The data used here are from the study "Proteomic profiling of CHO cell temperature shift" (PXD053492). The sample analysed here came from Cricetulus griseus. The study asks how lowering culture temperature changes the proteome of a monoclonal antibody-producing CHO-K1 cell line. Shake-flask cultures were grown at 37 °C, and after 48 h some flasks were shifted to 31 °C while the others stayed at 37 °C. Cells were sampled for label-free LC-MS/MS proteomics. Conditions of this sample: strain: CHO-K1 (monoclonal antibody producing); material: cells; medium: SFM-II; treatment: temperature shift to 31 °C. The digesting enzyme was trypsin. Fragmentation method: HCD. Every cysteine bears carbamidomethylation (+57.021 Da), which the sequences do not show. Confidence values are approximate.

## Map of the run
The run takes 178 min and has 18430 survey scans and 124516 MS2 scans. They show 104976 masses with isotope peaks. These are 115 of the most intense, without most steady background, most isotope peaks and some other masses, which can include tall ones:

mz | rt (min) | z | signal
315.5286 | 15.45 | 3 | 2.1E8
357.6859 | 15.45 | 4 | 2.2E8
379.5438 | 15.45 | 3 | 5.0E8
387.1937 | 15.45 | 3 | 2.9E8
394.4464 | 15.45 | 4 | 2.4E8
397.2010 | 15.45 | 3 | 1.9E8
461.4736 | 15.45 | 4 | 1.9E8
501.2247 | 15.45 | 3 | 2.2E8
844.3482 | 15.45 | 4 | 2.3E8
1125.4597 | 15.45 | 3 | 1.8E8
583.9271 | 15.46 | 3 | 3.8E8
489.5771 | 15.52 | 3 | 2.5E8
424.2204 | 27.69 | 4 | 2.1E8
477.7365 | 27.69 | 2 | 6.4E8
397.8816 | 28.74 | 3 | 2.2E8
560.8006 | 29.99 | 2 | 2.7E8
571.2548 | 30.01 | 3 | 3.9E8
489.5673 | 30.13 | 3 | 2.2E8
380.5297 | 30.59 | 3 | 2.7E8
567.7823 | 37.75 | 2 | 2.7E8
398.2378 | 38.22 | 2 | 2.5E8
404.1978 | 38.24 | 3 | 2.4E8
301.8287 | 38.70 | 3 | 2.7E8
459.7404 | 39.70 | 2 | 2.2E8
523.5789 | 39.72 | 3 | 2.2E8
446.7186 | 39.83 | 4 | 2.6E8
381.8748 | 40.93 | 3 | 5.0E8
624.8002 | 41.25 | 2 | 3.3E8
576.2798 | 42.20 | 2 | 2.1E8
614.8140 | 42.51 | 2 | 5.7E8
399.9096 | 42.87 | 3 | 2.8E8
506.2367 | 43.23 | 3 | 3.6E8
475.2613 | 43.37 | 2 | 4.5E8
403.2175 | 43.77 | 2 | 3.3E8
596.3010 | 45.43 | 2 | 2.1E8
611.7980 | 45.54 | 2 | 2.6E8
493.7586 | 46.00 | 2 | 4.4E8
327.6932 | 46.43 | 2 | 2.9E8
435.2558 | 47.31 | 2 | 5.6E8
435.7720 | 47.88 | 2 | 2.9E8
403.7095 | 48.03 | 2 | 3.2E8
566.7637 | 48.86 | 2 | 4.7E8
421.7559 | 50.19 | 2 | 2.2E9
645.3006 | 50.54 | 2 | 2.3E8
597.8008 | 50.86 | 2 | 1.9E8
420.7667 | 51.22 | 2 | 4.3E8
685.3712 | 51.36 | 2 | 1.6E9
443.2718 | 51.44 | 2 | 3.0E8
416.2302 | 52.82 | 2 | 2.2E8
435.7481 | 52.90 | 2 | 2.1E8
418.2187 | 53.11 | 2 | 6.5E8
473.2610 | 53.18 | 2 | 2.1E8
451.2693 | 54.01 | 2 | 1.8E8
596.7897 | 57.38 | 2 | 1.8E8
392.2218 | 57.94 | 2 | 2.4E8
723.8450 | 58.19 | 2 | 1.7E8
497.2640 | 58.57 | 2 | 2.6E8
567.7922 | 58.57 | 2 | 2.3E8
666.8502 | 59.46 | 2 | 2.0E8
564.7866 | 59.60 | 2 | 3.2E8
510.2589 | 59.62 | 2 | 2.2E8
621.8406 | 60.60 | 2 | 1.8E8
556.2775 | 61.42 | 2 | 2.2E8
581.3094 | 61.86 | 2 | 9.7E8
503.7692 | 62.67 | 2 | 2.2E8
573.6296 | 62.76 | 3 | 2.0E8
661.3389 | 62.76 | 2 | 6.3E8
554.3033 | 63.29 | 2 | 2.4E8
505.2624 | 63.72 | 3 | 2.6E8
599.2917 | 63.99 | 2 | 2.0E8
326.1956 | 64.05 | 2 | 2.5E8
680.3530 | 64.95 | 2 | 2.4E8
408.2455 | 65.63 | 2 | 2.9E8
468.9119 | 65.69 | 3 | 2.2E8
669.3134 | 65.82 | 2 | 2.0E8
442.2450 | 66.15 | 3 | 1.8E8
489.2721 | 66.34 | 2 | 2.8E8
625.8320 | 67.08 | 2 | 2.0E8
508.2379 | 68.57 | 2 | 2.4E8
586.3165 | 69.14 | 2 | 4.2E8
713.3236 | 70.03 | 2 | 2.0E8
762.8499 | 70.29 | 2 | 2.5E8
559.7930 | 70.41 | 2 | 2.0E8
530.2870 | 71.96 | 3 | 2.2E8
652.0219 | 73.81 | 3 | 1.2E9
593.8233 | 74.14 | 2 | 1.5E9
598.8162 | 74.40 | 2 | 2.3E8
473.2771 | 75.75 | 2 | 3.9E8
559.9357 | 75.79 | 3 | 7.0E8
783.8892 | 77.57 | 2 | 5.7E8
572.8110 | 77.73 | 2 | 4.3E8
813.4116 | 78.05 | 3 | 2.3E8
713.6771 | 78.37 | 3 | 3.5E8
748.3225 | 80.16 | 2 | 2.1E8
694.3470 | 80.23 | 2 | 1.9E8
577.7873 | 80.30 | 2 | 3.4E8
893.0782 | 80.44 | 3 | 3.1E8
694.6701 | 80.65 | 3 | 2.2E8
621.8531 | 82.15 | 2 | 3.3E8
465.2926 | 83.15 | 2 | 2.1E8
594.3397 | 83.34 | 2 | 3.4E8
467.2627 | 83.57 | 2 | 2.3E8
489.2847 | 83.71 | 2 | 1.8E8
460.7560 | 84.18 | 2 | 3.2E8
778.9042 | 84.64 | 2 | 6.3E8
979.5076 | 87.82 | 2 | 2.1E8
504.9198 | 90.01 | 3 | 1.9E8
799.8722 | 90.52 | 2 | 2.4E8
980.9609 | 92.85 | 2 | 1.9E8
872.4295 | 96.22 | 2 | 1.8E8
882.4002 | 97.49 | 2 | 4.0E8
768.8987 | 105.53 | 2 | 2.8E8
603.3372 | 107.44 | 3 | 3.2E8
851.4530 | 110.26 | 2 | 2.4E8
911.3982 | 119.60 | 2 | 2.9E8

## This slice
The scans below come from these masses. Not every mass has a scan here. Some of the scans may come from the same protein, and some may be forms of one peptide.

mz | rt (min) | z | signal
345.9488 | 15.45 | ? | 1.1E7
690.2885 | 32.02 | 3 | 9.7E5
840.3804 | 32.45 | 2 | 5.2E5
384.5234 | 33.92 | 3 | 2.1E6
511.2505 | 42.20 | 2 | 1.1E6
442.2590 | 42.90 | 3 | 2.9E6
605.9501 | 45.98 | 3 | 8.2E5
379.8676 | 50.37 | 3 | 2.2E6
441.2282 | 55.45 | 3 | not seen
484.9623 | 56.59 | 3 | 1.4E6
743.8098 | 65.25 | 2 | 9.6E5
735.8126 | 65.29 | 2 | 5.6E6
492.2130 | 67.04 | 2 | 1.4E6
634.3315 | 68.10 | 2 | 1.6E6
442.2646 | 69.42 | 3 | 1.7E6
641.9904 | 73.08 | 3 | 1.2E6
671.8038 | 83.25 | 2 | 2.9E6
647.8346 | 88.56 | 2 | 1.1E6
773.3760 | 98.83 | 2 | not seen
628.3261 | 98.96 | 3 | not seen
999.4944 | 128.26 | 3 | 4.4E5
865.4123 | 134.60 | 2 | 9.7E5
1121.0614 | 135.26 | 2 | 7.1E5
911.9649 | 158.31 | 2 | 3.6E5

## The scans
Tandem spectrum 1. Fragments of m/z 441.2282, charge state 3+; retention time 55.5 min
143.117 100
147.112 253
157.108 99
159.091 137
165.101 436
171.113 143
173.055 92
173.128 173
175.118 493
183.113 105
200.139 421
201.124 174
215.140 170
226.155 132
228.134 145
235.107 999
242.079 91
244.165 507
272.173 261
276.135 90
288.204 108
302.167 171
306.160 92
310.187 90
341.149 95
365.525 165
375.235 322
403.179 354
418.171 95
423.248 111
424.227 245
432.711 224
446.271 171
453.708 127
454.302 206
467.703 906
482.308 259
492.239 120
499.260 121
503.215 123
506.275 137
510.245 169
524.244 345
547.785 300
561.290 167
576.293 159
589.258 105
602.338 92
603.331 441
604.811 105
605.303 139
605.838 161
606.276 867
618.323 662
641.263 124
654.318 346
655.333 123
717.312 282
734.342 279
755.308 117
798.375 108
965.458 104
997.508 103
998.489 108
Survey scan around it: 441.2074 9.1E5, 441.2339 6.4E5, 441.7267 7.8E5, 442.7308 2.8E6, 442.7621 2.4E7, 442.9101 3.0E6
Fragment matches: 147.11 = y1 +K; 244.17 = y2 +P; 454.30 = y4 +PL; 997.51 = y9; 499.26 = y9++; 547.79 = y10++ +P; 365.53 = y10+++; 576.29 = y11++ +G; 604.81 = y12++ +G; 171.11 = b2 +LG; 228.13 = b3 +G; 226.16 = y2-H2O; 143.12 = a2; 200.14 = a3
Ranked matches:
* LGGPGDSFHPLPK (high)

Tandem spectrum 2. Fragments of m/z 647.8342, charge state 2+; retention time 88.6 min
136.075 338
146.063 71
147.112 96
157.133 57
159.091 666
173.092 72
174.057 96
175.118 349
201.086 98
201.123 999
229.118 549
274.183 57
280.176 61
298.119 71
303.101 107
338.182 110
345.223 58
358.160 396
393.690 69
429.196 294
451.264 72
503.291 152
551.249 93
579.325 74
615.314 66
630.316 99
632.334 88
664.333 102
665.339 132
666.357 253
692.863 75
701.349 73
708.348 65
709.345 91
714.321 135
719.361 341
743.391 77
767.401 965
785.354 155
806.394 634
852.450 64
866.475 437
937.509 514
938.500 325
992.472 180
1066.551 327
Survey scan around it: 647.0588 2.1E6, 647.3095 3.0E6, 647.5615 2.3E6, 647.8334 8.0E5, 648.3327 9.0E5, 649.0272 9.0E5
Fragment matches: 175.12 = y1 +R; 338.18 = y2 +Y; 451.26 = y3 +L; 579.33 = y4 +Q; 666.36 = y5 +S; 767.40 = y6 +T; 866.48 = y7 +V; 937.51 = y8 +A; 1066.55 = y9 +E; 229.12 = b2 +DL; 358.16 = b3 +E; 429.20 = b4 +A; 201.12 = a2; 173.09 = int EA-CO; 201.09 = int EA; 136.08 = Imm-Y
Ranked matches:
* DLEAVTSQLYR (very high)

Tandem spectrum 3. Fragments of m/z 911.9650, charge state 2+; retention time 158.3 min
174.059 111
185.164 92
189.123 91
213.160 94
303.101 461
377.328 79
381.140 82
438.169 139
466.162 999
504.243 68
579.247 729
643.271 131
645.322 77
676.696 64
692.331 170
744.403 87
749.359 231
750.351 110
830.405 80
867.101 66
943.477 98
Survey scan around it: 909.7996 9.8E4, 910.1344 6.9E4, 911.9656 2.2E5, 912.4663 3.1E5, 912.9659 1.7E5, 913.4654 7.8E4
Fragment matches: no ion series assigned
Ranked matches: none found

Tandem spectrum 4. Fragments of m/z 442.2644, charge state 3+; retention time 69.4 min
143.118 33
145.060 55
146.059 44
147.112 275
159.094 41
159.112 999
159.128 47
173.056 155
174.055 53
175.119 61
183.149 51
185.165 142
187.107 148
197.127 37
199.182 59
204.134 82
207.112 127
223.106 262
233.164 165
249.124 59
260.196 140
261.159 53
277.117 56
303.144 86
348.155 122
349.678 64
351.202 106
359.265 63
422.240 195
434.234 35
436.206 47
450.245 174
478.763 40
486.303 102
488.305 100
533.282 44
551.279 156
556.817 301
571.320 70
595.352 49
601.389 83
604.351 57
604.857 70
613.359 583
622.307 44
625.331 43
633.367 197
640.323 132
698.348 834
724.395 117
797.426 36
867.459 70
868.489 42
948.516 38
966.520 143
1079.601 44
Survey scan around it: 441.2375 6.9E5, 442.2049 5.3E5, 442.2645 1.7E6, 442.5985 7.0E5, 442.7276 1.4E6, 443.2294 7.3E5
Fragment matches: 147.11 = y1 +K; 260.20 = y2 +L; 359.27 = y3 +V; 488.31 = y4 +E; 601.39 = y5 +L; 478.76 = y8++ +PEE; 556.82 = y9++ +R; 613.36 = y10++ +L; 595.35 = b5; 724.40 = b6 +E; 966.52 = b8 +LE; 604.35 = y10-H2O++; 948.52 = b8-H2O; 185.17 = a2; 604.86 = y10-H2O++ M+1
Ranked matches:
* VLRPEELEVLK (very high)
Probable co-eluting peptide: SVFEAFGK, charge 2, m/z 442.73; its peaks: 187.11 = b2; 204.13 = y2; 351.20 = y3; 422.24 = y4; 551.28 = y5; 698.35 = y6

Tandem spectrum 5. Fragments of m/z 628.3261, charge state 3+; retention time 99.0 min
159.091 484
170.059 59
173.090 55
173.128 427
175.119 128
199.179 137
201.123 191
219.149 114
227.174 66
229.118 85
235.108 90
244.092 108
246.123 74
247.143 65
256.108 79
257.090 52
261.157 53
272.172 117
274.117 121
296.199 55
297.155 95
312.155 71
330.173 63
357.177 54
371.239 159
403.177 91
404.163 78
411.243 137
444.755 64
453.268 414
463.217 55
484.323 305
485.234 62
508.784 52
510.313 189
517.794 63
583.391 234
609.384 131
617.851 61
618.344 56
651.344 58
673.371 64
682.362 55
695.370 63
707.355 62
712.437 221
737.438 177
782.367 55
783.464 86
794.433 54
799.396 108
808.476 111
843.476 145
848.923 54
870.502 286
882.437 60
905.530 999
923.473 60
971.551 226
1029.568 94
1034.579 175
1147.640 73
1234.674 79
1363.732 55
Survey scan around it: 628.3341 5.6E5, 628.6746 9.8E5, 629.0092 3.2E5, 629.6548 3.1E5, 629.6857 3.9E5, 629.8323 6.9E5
Fragment matches: 175.12 = y1 +R; 411.24 = y3 +HV; 510.31 = y4 +V; 609.38 = y5 +V; 737.44 = y6 +Q; 808.48 = y7 +A; 905.53 = y8 +P; 453.27 = y8++; 1034.58 = y9 +E; 517.79 = y9++; 1147.64 = y10 +L; 1234.67 = y11 +S; 617.85 = y11++; 1363.73 = y12 +E; 682.36 = y12++; 274.12 = b2 +WS; 247.14 = y4-NH3++; 444.76 = y8-NH3++; 508.78 = y9-H2O++; 673.37 = y12-H2O++; 256.11 = b2-H2O; 403.18 = b3-H2O; 246.12 = a2; 229.12 = int VE; 235.11 = int SF; 297.16 = int PAQ; 463.22 = int SFVE; 159.09 = Imm-W
Ranked matches:
* WSFVESLEPAQVVHVR (very high)
Probable co-eluting peptide: TVNELQNLTSAEVIVPR, charge 3, m/z 628.34; its peaks: 201.12 = b2; 272.17 = y2; 371.24 = y3; 484.32 = y4; 583.39 = y5; 712.44 = y6; 783.46 = y7; 799.40 = b7; 870.50 = y8; 971.55 = y9

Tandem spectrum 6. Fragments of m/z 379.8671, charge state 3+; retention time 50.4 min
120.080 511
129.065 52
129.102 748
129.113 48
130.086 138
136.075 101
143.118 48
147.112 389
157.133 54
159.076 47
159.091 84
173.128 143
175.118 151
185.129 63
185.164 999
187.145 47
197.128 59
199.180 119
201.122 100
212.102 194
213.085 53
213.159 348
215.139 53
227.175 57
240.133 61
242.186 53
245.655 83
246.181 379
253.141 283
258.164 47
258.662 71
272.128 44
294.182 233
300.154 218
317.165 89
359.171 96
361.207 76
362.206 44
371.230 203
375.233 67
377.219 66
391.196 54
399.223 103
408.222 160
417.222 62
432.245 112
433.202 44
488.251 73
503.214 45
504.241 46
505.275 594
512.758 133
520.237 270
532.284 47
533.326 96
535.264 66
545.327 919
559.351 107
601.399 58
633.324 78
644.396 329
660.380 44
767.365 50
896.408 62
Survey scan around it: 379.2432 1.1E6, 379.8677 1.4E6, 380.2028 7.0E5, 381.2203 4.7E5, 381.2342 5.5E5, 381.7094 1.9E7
Fragment matches: 147.11 = y1 +K; 294.18 = y2 +F; 408.22 = y3 +N; 505.28 = y4 +P; 253.14 = y4++; 767.37 = y6 +FD; 896.41 = y7 +E; 512.76 = y8++ +K; 242.19 = b2 +IK; 371.23 = b3 +E; 633.32 = b5 +FD; 317.17 = b5++; 129.10 = y1-H2O; 130.09 = y1-NH3; 391.20 = y3-NH3; 488.25 = y4-NH3; 504.24 = y8-NH3++; 359.17 = int PNF; 520.24 = int KEFD; 120.08 = Imm-F
Ranked matches:
* IKEFDPNFK (very high)
Probable co-eluting peptide: IVIADVK, charge 2, m/z 379.24; its peaks: 213.16 = b2; 246.18 = y2; 361.21 = y3; 432.25 = y4; 545.33 = y5; 644.40 = y6

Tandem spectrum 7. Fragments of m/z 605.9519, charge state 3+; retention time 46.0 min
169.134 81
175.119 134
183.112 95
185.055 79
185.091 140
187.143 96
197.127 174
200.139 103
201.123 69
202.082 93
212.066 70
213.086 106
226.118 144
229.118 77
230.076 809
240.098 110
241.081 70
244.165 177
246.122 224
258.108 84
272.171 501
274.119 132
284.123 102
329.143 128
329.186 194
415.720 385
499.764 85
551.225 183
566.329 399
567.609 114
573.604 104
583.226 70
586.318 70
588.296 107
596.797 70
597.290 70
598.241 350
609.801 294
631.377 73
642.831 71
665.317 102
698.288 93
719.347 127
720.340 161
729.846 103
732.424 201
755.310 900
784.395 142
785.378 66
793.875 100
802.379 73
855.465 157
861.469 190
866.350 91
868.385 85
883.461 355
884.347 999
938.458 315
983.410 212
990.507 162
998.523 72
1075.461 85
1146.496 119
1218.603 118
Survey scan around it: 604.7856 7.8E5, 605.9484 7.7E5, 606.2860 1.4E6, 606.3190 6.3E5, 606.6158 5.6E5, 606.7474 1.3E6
Fragment matches: 631.38 = y5; 732.42 = y6 +T; 861.47 = y7 +E; 990.51 = y8 +E; 1218.60 = y10 +PM; 609.80 = y10++; 802.38 = y13++ +QQE; 567.61 = y14+++ +P; 213.09 = b2 +DP; 598.24 = b5 +QQE; 665.32 = y11-H2O++; 729.85 = y12-NH3++; 793.88 = y13-NH3++; 185.09 = a2
Ranked matches:
* DPQQEPMEETENLKK (high)
Probable co-eluting peptide: DNVEGFSCER, charge 2, m/z 606.75; its peaks: 175.12 = y1; 230.08 = b2; 329.14 = b3; 551.23 = y4; 698.29 = y5; 755.31 = y6

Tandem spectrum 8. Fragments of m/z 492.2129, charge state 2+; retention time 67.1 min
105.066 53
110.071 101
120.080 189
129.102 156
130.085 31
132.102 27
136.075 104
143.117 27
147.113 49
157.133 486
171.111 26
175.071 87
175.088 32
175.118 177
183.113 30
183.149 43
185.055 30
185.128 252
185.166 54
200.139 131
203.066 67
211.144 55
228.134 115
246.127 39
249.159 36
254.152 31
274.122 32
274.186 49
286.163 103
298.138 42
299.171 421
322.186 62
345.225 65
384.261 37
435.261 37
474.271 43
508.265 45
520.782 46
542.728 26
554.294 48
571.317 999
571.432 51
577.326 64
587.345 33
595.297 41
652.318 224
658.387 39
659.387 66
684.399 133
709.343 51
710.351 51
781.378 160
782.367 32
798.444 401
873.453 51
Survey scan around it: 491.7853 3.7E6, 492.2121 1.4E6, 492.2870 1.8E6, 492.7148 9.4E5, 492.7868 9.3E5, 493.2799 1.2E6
Fragment matches: 175.12 = y1 +R; 322.19 = y2 +F; 508.27 = y3 +W; 595.30 = y4 +S; 652.32 = y5 +G; 203.07 = b2 +DS; 185.06 = b2-H2O; 175.07 = a2; 120.08 = Imm-F
Ranked matches:
* DSEGSWFR (very high)

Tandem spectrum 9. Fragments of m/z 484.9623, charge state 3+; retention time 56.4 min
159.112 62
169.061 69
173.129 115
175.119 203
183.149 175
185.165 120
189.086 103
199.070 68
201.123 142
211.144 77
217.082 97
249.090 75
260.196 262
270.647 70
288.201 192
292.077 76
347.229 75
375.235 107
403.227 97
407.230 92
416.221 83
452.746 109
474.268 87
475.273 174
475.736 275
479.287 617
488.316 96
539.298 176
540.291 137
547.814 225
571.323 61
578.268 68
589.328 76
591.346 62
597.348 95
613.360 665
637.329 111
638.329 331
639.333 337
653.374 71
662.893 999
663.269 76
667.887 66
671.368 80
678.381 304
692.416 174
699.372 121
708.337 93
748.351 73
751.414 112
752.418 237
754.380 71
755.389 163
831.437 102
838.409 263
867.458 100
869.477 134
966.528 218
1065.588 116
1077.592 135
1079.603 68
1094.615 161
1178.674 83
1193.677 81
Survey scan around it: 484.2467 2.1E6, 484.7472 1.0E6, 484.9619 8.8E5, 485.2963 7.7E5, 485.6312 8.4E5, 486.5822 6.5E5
Relative to scan 4, this peptide measures about 128.09 Da heavier. The peaks in common include that scan's y2 and y10++. Shifted by that mass: that scan's b8 to 1094.62 (b9 here).
Fragment matches: 260.20 = y2 +LK; 613.36 = y10++; 662.89 = y11++ +V; 1094.62 = b9; 547.81 = b9++; 1193.68 = b10 +V; 597.35 = b10++; 211.14 = b2-NH3; 1077.59 = b9-NH3; 539.30 = b9-NH3++; 479.29 = parent-NH3+++
Ranked matches:
* KVLRPEELEVLK (high)

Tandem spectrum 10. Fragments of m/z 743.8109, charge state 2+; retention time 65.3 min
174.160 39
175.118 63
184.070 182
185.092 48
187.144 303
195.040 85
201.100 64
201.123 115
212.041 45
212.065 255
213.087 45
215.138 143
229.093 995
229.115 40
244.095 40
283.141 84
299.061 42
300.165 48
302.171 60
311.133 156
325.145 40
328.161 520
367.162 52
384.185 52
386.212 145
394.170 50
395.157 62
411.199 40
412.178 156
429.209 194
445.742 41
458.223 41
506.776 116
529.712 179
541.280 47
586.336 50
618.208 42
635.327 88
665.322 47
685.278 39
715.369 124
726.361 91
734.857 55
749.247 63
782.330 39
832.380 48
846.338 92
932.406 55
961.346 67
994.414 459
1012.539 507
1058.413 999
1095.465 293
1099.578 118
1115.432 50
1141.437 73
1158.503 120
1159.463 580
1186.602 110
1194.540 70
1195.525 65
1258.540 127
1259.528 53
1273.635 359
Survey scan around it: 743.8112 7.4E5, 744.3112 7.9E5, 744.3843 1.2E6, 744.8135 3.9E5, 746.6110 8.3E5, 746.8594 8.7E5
Fragment matches: 846.34 = y6; 1058.41 = y8 +PD; 529.71 = y8++; 1159.46 = y9 +T; 1258.54 = y10 +V; 229.09 = b2 +NN; 328.16 = b3 +V; 429.21 = b4 +T; 994.41 = y8-CH4SO; 1095.47 = y9-CH4SO; 1194.54 = y10-CH4SO; 212.07 = b2-NH3; 311.13 = b3-NH3; 411.20 = b4-H2O; 412.18 = b4-NH3; 201.10 = a2; 300.17 = a3; 185.09 = int PD-CO; 201.12 = int VT; 213.09 = int PD; 749.25 = int PDMEEM[Oxidation]
Ranked matches:
* NNVTPDMEEM[Oxidation]YK (low)
* NNVTPDM[Oxidation]EEMYK (very low)
Probable co-eluting peptide: TISSSPSIESLPGGR, charge 2, m/z 744.39; its peaks: 175.12 = y1; 215.14 = b2; 302.17 = b3; 386.21 = y4; 715.37 = y7; 1012.54 = y10; 1099.58 = y11; 1186.60 = y12; 1273.64 = y13

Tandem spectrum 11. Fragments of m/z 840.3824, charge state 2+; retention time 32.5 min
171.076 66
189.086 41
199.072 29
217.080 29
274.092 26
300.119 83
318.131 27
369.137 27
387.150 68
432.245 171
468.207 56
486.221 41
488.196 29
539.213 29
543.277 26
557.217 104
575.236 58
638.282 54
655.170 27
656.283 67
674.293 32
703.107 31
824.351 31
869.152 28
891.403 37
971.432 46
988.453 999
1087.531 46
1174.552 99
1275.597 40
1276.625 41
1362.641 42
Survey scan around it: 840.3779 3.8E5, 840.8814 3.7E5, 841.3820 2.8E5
Fragment matches: 432.25 = y4; 891.40 = y8; 988.45 = y9 +P; 1087.53 = y10 +V; 1174.55 = y11 +S; 1275.60 = y12 +T; 1362.64 = y13 +S; 189.09 = b2 +TS; 318.13 = b3 +E; 543.28 = y5-H2O; 971.43 = y9-NH3; 486.22 = y9-NH3++; 171.08 = b2-H2O; 300.12 = b3-H2O; 387.15 = b4-H2O; 488.20 = b5-H2O; 575.24 = b6-H2O; 674.29 = b7-H2O; 199.07 = int SE-H2O; 217.08 = int SE; 557.22 = int PSDQE
Ranked matches:
* TSESTSVPSDQEPTSK (very high)

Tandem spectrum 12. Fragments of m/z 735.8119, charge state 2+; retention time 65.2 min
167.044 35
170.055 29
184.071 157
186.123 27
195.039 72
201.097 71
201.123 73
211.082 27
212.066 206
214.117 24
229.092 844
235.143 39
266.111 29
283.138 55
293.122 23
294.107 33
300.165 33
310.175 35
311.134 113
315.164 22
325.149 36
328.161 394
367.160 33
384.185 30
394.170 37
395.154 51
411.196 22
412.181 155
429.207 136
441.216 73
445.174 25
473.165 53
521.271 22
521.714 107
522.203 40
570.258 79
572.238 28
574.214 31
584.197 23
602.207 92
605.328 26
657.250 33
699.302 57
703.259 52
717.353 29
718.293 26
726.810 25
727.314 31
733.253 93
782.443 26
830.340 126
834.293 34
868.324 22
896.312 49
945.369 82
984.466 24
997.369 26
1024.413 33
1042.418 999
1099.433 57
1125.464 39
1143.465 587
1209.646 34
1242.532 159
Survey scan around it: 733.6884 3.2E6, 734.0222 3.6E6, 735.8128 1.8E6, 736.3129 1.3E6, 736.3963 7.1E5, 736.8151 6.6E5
Fragment matches: 310.18 = y2 +YK; 441.22 = y3 +M; 570.26 = y4 +E; 699.30 = y5 +E; 830.34 = y6 +M; 945.37 = y7 +D; 1042.42 = y8 +P; 521.71 = y8++; 1143.47 = y9 +T; 572.24 = y9++; 1242.53 = y10 +V; 229.09 = b2 +NN; 328.16 = b3 +V; 429.21 = b4 +T; 1024.41 = y8-H2O; 1125.46 = y9-H2O; 211.08 = b2-H2O; 212.07 = b2-NH3; 311.13 = b3-NH3; 411.20 = b4-H2O; 412.18 = b4-NH3; 201.10 = a2; 300.17 = a3; 726.81 = parent-H2O++; 186.12 = int NV-CO; 201.12 = int VT; 214.12 = int NV; 315.16 = int NVT; 445.17 = int TPDM; 473.17 = int PDME; 602.21 = int PDMEE; 733.25 = int PDMEEM; 727.31 = parent-H2O++ M+1
Ranked matches:
* NNVTPDMEEMYK (very high)

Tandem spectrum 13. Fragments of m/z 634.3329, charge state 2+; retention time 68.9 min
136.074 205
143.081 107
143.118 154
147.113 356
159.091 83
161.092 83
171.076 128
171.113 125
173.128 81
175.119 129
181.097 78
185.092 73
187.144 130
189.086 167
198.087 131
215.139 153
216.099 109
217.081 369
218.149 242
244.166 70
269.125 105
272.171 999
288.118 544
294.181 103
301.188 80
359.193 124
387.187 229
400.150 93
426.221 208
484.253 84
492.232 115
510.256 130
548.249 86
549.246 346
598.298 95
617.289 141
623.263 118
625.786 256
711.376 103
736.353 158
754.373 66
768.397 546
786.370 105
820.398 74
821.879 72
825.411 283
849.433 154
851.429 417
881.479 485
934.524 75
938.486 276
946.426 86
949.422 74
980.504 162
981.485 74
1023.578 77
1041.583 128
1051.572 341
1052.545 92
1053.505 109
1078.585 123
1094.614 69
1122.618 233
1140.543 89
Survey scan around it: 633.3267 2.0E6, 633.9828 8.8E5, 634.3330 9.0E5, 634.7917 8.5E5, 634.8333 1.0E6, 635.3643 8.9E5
Fragment matches: 175.12 = y1 +R; 272.17 = y2 +P; 484.25 = y4 +PD; 598.30 = y5 +N; 711.38 = y6 +L; 768.40 = y7 +G; 217.08 = b2 +SE; 288.12 = b3 +A; 387.19 = b4 +V; 881.48 = b9; 189.09 = a2; 359.19 = a4
Ranked matches:
* SEAVLGLNPDPR (very high)

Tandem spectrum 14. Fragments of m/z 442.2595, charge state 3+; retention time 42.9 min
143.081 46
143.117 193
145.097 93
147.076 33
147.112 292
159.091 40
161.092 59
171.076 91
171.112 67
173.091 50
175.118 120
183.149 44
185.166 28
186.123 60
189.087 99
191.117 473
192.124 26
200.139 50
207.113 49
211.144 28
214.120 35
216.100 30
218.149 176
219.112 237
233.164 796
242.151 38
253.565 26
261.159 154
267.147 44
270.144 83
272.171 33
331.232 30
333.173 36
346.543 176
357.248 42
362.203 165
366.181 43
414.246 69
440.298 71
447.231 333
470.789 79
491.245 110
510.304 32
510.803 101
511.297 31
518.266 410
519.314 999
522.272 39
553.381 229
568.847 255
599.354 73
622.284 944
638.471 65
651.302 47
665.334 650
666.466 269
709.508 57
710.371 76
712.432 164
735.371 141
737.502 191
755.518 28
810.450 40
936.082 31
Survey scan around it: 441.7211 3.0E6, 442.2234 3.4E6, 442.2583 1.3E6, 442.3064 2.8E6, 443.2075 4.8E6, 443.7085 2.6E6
Fragment matches: 175.12 = y1 +R; 414.25 = y7++; 470.79 = y8++ +L; 519.31 = y9++ +P; 346.54 = y9+++; 568.85 = y10++ +V; 189.09 = b2 +ST; 810.45 = y7-NH3; 510.30 = y9-H2O++; 510.80 = y9-NH3++; 171.08 = b2-H2O; 270.14 = b3-H2O; 710.37 = b7-NH3; 161.09 = a2
Ranked matches:
* STVPLTQRPGIR (high)
Probable co-eluting peptide: AFFAGSQR, charge 2, m/z 442.22; its peaks: 219.11 = b2; 366.18 = b3; 447.23 = y4; 518.27 = y5; 665.33 = y6

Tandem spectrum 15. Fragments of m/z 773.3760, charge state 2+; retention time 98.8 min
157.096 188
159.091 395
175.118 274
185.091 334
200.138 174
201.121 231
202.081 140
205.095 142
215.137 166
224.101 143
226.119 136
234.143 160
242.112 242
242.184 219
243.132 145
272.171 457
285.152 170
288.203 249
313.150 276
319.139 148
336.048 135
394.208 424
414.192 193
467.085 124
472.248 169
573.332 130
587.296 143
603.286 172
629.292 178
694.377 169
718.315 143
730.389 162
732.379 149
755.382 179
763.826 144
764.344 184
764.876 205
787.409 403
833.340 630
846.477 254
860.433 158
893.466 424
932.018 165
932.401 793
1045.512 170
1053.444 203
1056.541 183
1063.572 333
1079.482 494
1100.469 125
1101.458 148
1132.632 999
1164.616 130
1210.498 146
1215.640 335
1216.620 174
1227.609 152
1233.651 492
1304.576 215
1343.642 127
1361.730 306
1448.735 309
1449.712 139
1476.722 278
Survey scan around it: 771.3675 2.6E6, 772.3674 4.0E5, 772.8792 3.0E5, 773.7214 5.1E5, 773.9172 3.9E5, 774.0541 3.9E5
Fragment matches: 205.10 = y1 +W; 319.14 = y2 +N; 1304.58 = y11; 242.18 = b2 +LK; 1056.54 = b9; 1227.61 = b11 +GN; 764.88 = parent-NH3++; 159.09 = Imm-W
Ranked matches:
* LKPGTMIEWGNNW (low)

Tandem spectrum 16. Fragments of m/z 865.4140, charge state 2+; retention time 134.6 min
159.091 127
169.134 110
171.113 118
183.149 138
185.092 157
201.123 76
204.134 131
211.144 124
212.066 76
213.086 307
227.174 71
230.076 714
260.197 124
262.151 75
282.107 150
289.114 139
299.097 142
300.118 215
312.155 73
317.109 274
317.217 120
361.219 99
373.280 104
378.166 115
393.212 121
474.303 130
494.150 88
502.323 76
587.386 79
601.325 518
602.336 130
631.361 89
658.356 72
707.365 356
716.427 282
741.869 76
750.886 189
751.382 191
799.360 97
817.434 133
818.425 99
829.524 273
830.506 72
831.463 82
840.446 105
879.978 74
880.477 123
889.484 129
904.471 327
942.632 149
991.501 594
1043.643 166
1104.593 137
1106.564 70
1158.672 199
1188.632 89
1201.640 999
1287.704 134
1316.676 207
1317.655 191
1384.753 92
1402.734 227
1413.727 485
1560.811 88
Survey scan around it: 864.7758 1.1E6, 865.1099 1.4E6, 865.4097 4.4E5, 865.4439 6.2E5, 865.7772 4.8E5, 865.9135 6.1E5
Fragment matches: 260.20 = y2 +LK; 373.28 = y3 +L; 502.32 = y4 +E; 631.36 = y5 +E; 817.43 = y6 +W; 904.47 = y7 +S; 991.50 = y8 +S; 1104.59 = y9 +L; 1201.64 = y10 +P; 601.33 = y10++; 1316.68 = y11 +D; 1413.73 = y12 +P; 707.37 = y12++; 750.89 = y13++ +S; 230.08 = b2 +DN; 317.11 = b3 +S; 741.87 = y13-H2O++; 212.07 = b2-H2O; 299.10 = b3-H2O; 289.11 = a3; 183.15 = int PL-CO; 185.09 = int SP; 201.12 = int LS; 211.14 = int PL; 213.09 = int PD; 227.17 = int LL; 282.11 = int SPD-H2O; 300.12 = int SPD; 159.09 = Imm-W; 751.38 = y13++ M+1
Ranked matches:
* DNSPDPLSSWEELLK (very high)

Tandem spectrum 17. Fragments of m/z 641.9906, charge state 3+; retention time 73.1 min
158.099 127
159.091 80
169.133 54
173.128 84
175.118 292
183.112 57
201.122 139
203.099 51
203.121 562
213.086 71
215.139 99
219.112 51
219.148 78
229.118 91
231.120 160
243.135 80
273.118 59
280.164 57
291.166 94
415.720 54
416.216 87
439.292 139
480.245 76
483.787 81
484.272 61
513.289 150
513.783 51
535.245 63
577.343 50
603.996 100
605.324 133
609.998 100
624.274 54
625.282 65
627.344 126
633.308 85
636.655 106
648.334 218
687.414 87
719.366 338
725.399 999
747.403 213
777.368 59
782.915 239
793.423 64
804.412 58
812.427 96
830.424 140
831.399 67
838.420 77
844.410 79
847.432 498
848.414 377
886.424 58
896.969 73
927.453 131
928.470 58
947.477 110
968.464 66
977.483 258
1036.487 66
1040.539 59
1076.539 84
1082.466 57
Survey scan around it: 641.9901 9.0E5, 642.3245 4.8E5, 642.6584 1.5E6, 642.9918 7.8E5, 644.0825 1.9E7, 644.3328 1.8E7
Fragment matches: 175.12 = y1 +R; 513.29 = y10++; 627.34 = y12++ +VE; 725.40 = y14++ +PV; 782.92 = y15++ +D; 847.43 = y16++ +E; 896.97 = y17++ +V; 231.12 = b2 +MV; 838.42 = b16-NH3++; 203.12 = a2
Ranked matches:
* MVEDPVVEAPRPFPAGGR (high)

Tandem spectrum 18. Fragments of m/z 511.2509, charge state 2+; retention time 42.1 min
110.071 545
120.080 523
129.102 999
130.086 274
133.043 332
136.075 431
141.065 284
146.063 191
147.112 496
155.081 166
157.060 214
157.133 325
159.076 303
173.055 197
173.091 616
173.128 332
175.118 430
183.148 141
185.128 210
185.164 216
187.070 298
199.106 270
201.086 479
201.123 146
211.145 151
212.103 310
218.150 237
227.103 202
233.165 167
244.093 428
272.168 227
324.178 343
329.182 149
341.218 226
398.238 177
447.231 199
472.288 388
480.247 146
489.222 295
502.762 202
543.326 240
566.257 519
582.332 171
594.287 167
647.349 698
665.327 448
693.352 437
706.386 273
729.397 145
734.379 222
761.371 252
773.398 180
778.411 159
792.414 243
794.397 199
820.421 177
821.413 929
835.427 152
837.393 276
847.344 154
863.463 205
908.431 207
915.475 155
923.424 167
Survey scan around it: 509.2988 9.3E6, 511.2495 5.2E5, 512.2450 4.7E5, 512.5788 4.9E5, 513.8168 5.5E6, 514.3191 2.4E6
Fragment matches: 175.12 = y1 +R; 472.29 = y4 +PIS; 543.33 = y5 +A; 272.17 = y5++; 706.39 = y6 +Y; 835.43 = y7 +E; 187.07 = b2 +GE; 159.08 = a2; 136.08 = Imm-Y
Ranked matches:
* GEEYAPISR (high)
Probable co-eluting peptide: GTAVVNGEFK, charge 2, m/z 511.27; its peaks: 147.11 = y1; 329.18 = b4; 480.25 = y4; 594.29 = y5; 693.35 = y6; 863.46 = y8

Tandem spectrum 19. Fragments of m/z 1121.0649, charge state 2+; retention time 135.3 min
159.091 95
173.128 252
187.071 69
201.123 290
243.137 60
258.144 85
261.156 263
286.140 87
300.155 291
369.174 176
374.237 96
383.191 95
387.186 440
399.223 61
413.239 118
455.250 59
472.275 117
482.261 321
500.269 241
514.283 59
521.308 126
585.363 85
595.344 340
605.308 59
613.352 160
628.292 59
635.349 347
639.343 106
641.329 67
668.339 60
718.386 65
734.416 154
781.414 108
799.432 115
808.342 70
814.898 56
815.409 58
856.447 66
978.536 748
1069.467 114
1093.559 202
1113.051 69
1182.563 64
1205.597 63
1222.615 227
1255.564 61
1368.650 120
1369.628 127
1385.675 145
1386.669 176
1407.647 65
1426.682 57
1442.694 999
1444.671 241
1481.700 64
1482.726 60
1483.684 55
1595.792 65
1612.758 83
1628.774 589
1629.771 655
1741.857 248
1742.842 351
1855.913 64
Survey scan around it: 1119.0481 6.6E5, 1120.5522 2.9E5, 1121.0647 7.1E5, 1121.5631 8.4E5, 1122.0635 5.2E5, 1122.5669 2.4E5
Fragment matches: 261.16 = y2 +NK; 374.24 = y3 +I; 521.31 = y4 +F; 635.35 = y5 +N; 734.42 = y6 +V; 978.54 = y8 +PF; 1093.56 = y9 +D; 1222.62 = y10 +E; 1385.68 = y11 +Y; 1442.69 = y12 +G; 1628.77 = y13 +W; 814.90 = y13++; 1741.86 = y14 +L; 201.12 = b2 +TV; 258.14 = b3 +G; 387.19 = b4 +E; 500.27 = b5 +I; 613.35 = b6 +L; 799.43 = b7 +W; 856.45 = b8 +G; 1205.60 = y10-NH3; 1368.65 = y11-NH3; 369.17 = b4-H2O; 482.26 = b5-H2O; 595.34 = b6-H2O; 781.41 = b7-H2O; 173.13 = a2; 472.28 = a5; 585.36 = a6; 187.07 = int GE; 286.14 = int VGE; 300.16 = int GEI; 399.22 = int VGEI; 413.24 = int GEIL; 605.31 = int PFVNF; 718.39 = int PFVNFI; 159.09 = Imm-W; 1386.67 = y11 M+1; 1629.77 = y13 M+1
Ranked matches:
* TVGEILWGYEDPFVNFINK (very high)

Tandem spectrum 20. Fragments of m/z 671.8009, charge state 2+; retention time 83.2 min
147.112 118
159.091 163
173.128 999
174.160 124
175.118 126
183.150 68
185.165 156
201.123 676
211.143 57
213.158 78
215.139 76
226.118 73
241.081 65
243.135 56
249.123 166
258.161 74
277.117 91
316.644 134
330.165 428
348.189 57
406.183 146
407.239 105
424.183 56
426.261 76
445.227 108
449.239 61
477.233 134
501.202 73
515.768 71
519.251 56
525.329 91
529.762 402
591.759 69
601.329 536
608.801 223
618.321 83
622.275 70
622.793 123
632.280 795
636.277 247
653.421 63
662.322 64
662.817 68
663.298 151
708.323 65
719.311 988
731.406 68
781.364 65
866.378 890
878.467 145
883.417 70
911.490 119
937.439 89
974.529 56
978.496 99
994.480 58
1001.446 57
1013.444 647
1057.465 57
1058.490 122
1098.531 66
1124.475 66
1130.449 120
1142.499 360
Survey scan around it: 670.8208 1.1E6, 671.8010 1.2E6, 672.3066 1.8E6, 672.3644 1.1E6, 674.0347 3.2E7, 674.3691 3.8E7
Fragment matches: 175.12 = y1 +R; 406.18 = y3 +AC; 632.28 = y5 +PE; 316.64 = y5++; 719.31 = y6 +S; 866.38 = y7 +F; 1013.44 = y8 +F; 1142.50 = y9 +E; 201.12 = b2 +SL; 330.17 = b3 +E; 477.23 = b4 +F; 1124.48 = y9-H2O; 173.13 = a2; 449.24 = a4; 663.30 = parent-NH3++; 215.14 = int LE-CO; 243.14 = int LE; 249.12 = int EF-CO; 277.12 = int EF; 424.18 = int EFF
Ranked matches:
* SLEFFSPEACR (very high)

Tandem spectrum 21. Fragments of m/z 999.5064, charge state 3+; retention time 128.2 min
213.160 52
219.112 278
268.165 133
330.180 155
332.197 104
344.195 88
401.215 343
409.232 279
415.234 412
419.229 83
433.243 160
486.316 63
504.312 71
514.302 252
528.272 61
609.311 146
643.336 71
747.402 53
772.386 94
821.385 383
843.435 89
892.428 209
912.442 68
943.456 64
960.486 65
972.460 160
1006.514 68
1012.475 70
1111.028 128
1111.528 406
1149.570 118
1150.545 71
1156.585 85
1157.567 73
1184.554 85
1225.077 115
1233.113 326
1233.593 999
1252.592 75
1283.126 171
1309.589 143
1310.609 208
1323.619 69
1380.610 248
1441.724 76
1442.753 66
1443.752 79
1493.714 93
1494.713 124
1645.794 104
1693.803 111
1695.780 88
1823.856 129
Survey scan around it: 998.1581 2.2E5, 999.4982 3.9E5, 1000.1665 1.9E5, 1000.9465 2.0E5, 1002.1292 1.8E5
Fragment matches: 409.23 = y3 +PHR; 609.31 = y5 +AE; 821.39 = y7 +PD; 892.43 = y8 +A; 1149.57 = y11 +GSL; 1309.59 = y12 +C; 1380.61 = y13 +A; 1493.71 = y14 +I; 1693.80 = y16 +AE; 1111.03 = y21++; 1184.55 = y22++ +F; 1233.11 = y23++ +P; 219.11 = b2 +FA; 332.20 = b3 +L; 433.24 = b4 +T; 415.23 = b4-H2O; 514.30 = b5-H2O; 344.20 = int VPF; 1494.71 = y14 M+1
Ranked matches:
* FALTVPFPTSLEAEIACGSLAPDAEPHR (high)

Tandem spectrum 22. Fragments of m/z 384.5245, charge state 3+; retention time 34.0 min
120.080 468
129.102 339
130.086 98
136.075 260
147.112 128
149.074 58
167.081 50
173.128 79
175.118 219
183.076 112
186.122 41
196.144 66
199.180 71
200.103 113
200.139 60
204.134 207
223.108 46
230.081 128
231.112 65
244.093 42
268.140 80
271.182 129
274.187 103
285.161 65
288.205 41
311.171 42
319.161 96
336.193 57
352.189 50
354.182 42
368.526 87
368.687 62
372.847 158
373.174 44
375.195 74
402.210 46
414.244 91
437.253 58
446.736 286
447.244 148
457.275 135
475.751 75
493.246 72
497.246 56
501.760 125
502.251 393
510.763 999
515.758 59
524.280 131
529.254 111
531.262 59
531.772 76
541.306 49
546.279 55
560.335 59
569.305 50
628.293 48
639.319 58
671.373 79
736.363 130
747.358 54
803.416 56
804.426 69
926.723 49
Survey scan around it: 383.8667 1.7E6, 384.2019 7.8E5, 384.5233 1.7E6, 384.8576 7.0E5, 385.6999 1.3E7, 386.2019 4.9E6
Fragment matches: 175.12 = y1 +R; 274.19 = y2 +V; 437.25 = y3 +Y; 524.28 = y4 +S; 639.32 = y5 +D; 736.36 = y6 +P; 368.69 = y6++; 446.74 = y7++ +R; 510.76 = y8++ +Q; 628.29 = b5; 501.76 = y8-H2O++; 502.25 = y8-NH3++; 497.25 = int QRPD; 136.08 = Imm-Y
Ranked matches:
* MQRPDSYVR (very high)

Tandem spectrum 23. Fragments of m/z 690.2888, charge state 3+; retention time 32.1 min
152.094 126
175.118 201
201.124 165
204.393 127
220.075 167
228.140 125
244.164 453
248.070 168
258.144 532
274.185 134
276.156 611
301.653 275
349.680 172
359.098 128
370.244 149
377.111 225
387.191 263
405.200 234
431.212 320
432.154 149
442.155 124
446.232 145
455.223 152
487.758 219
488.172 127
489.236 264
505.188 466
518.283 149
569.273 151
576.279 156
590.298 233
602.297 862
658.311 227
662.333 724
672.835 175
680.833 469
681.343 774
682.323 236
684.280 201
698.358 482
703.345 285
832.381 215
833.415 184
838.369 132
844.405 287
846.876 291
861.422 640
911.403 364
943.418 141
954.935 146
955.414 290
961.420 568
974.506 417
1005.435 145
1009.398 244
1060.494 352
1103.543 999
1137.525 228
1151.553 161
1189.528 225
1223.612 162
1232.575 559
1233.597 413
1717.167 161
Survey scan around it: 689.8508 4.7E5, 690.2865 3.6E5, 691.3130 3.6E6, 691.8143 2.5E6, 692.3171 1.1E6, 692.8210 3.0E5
Fragment matches: 244.16 = y2 +PK; 602.30 = y5 +PCT; 301.65 = y5++; 703.35 = y6 +T; 832.38 = y7 +E; 961.42 = y8 +E; 1060.49 = y9 +V; 1189.53 = y10 +E; 846.88 = y14++; 911.40 = y15++ +E; 954.94 = y16++ +S; 248.07 = b2 +CS; 377.11 = b3 +E; 505.19 = b8++; 943.42 = y8-H2O; 838.37 = y14-NH3++; 359.10 = b3-H2O; 432.15 = b7-NH3++; 220.08 = a2; 684.28 = parent-H2O+++
Ranked matches:
* CSECTNKEVEETPCTPK (very high)

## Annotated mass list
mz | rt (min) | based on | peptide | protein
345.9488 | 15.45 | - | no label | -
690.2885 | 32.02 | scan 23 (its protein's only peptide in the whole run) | CSECTNKEVEETPCTPK | Tumor necrosis factor receptor superfamily member 10B (G3GUY9) (rests on one peptide)
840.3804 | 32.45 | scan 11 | TSESTSVPSDQEPTSK | Pcm1
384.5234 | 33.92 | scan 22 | MQRPDSYVR | Abhd4
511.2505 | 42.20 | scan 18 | GEEYAPISR | Idua
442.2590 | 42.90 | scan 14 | STVPLTQRPGIR | Lage3
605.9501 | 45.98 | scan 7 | DPQQEPMEETENLKK | Pcm1
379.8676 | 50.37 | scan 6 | IKEFDPNFK | Mrpl45
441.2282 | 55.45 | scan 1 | LGGPGDSFHPLPK | Idua
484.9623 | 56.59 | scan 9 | KVLRPEELEVLK | Mthfd2
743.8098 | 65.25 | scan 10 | NNVTPDMEEM[Oxidation]YK (site uncertain) | a variant or close relative of Rpl5
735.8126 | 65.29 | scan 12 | NNVTPDMEEMYK | a variant or close relative of Rpl5
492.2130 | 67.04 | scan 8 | DSEGSWFR | Nipsnap1
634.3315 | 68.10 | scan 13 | SEAVLGLNPDPR | SCARB1
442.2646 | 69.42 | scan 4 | VLRPEELEVLK | Mthfd2
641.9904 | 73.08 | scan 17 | MVEDPVVEAPRPFPAGGR | Idua
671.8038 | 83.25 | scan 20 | SLEFFSPEACR | SCARB1
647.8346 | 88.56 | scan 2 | DLEAVTSQLYR | Ccdc167
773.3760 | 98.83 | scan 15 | LKPGTMIEWGNNW (only a guess) | Nipsnap1, if the peptide is right
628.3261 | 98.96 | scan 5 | WSFVESLEPAQVVHVR | Mrpl45
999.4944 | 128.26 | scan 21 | FALTVPFPTSLEAEIACGSLAPDAEPHR | Lage3
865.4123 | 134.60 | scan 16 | DNSPDPLSSWEELLK | Pbxip1
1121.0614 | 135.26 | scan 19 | TVGEILWGYEDPFVNFINK | SCARB1
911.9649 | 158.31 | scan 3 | no label | -

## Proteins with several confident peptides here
- Scans 1, 17 and 18: 3 peptides of Alpha-L-iduronidase isoform X2 (Idua, A0A9J7JY68). These scans cover residues 264-276, 552-569 and 635-643 of its 690 residues.
- Scans 4 and 9: 2 peptides of Bifunctional methylenetetrahydrofolate dehydrogenase/cyclohydrolase, mitochondrial (Mthfd2, G3I4A7). These scans cover residues 330-341 of its 350 residues.
- Scans 5 and 6: 2 peptides of Large ribosomal subunit protein mL45 (Mrpl45, A0A8C2L6W2). These scans cover residues 125-133 and 183-198 of its 306 residues.
- Scans 7 and 11: 2 peptides of Pericentriolar material 1 protein isoform X1 (Pcm1, A0A9J7F475). These scans cover residues 366-380 and 1984-1999 of its 2162 residues.
- Scans 13, 19 and 20: 3 peptides of Scavenger receptor class B member 1 (SCARB1, Q60417). These scans cover residues 175-193, 271-281 and 355-366 of its 509 residues.
- Scans 14 and 21: 2 peptides of L antigen family member 3 (Lage3, A0A3L7H393). These scans cover residues 64-75 and 79-106 of its 159 residues.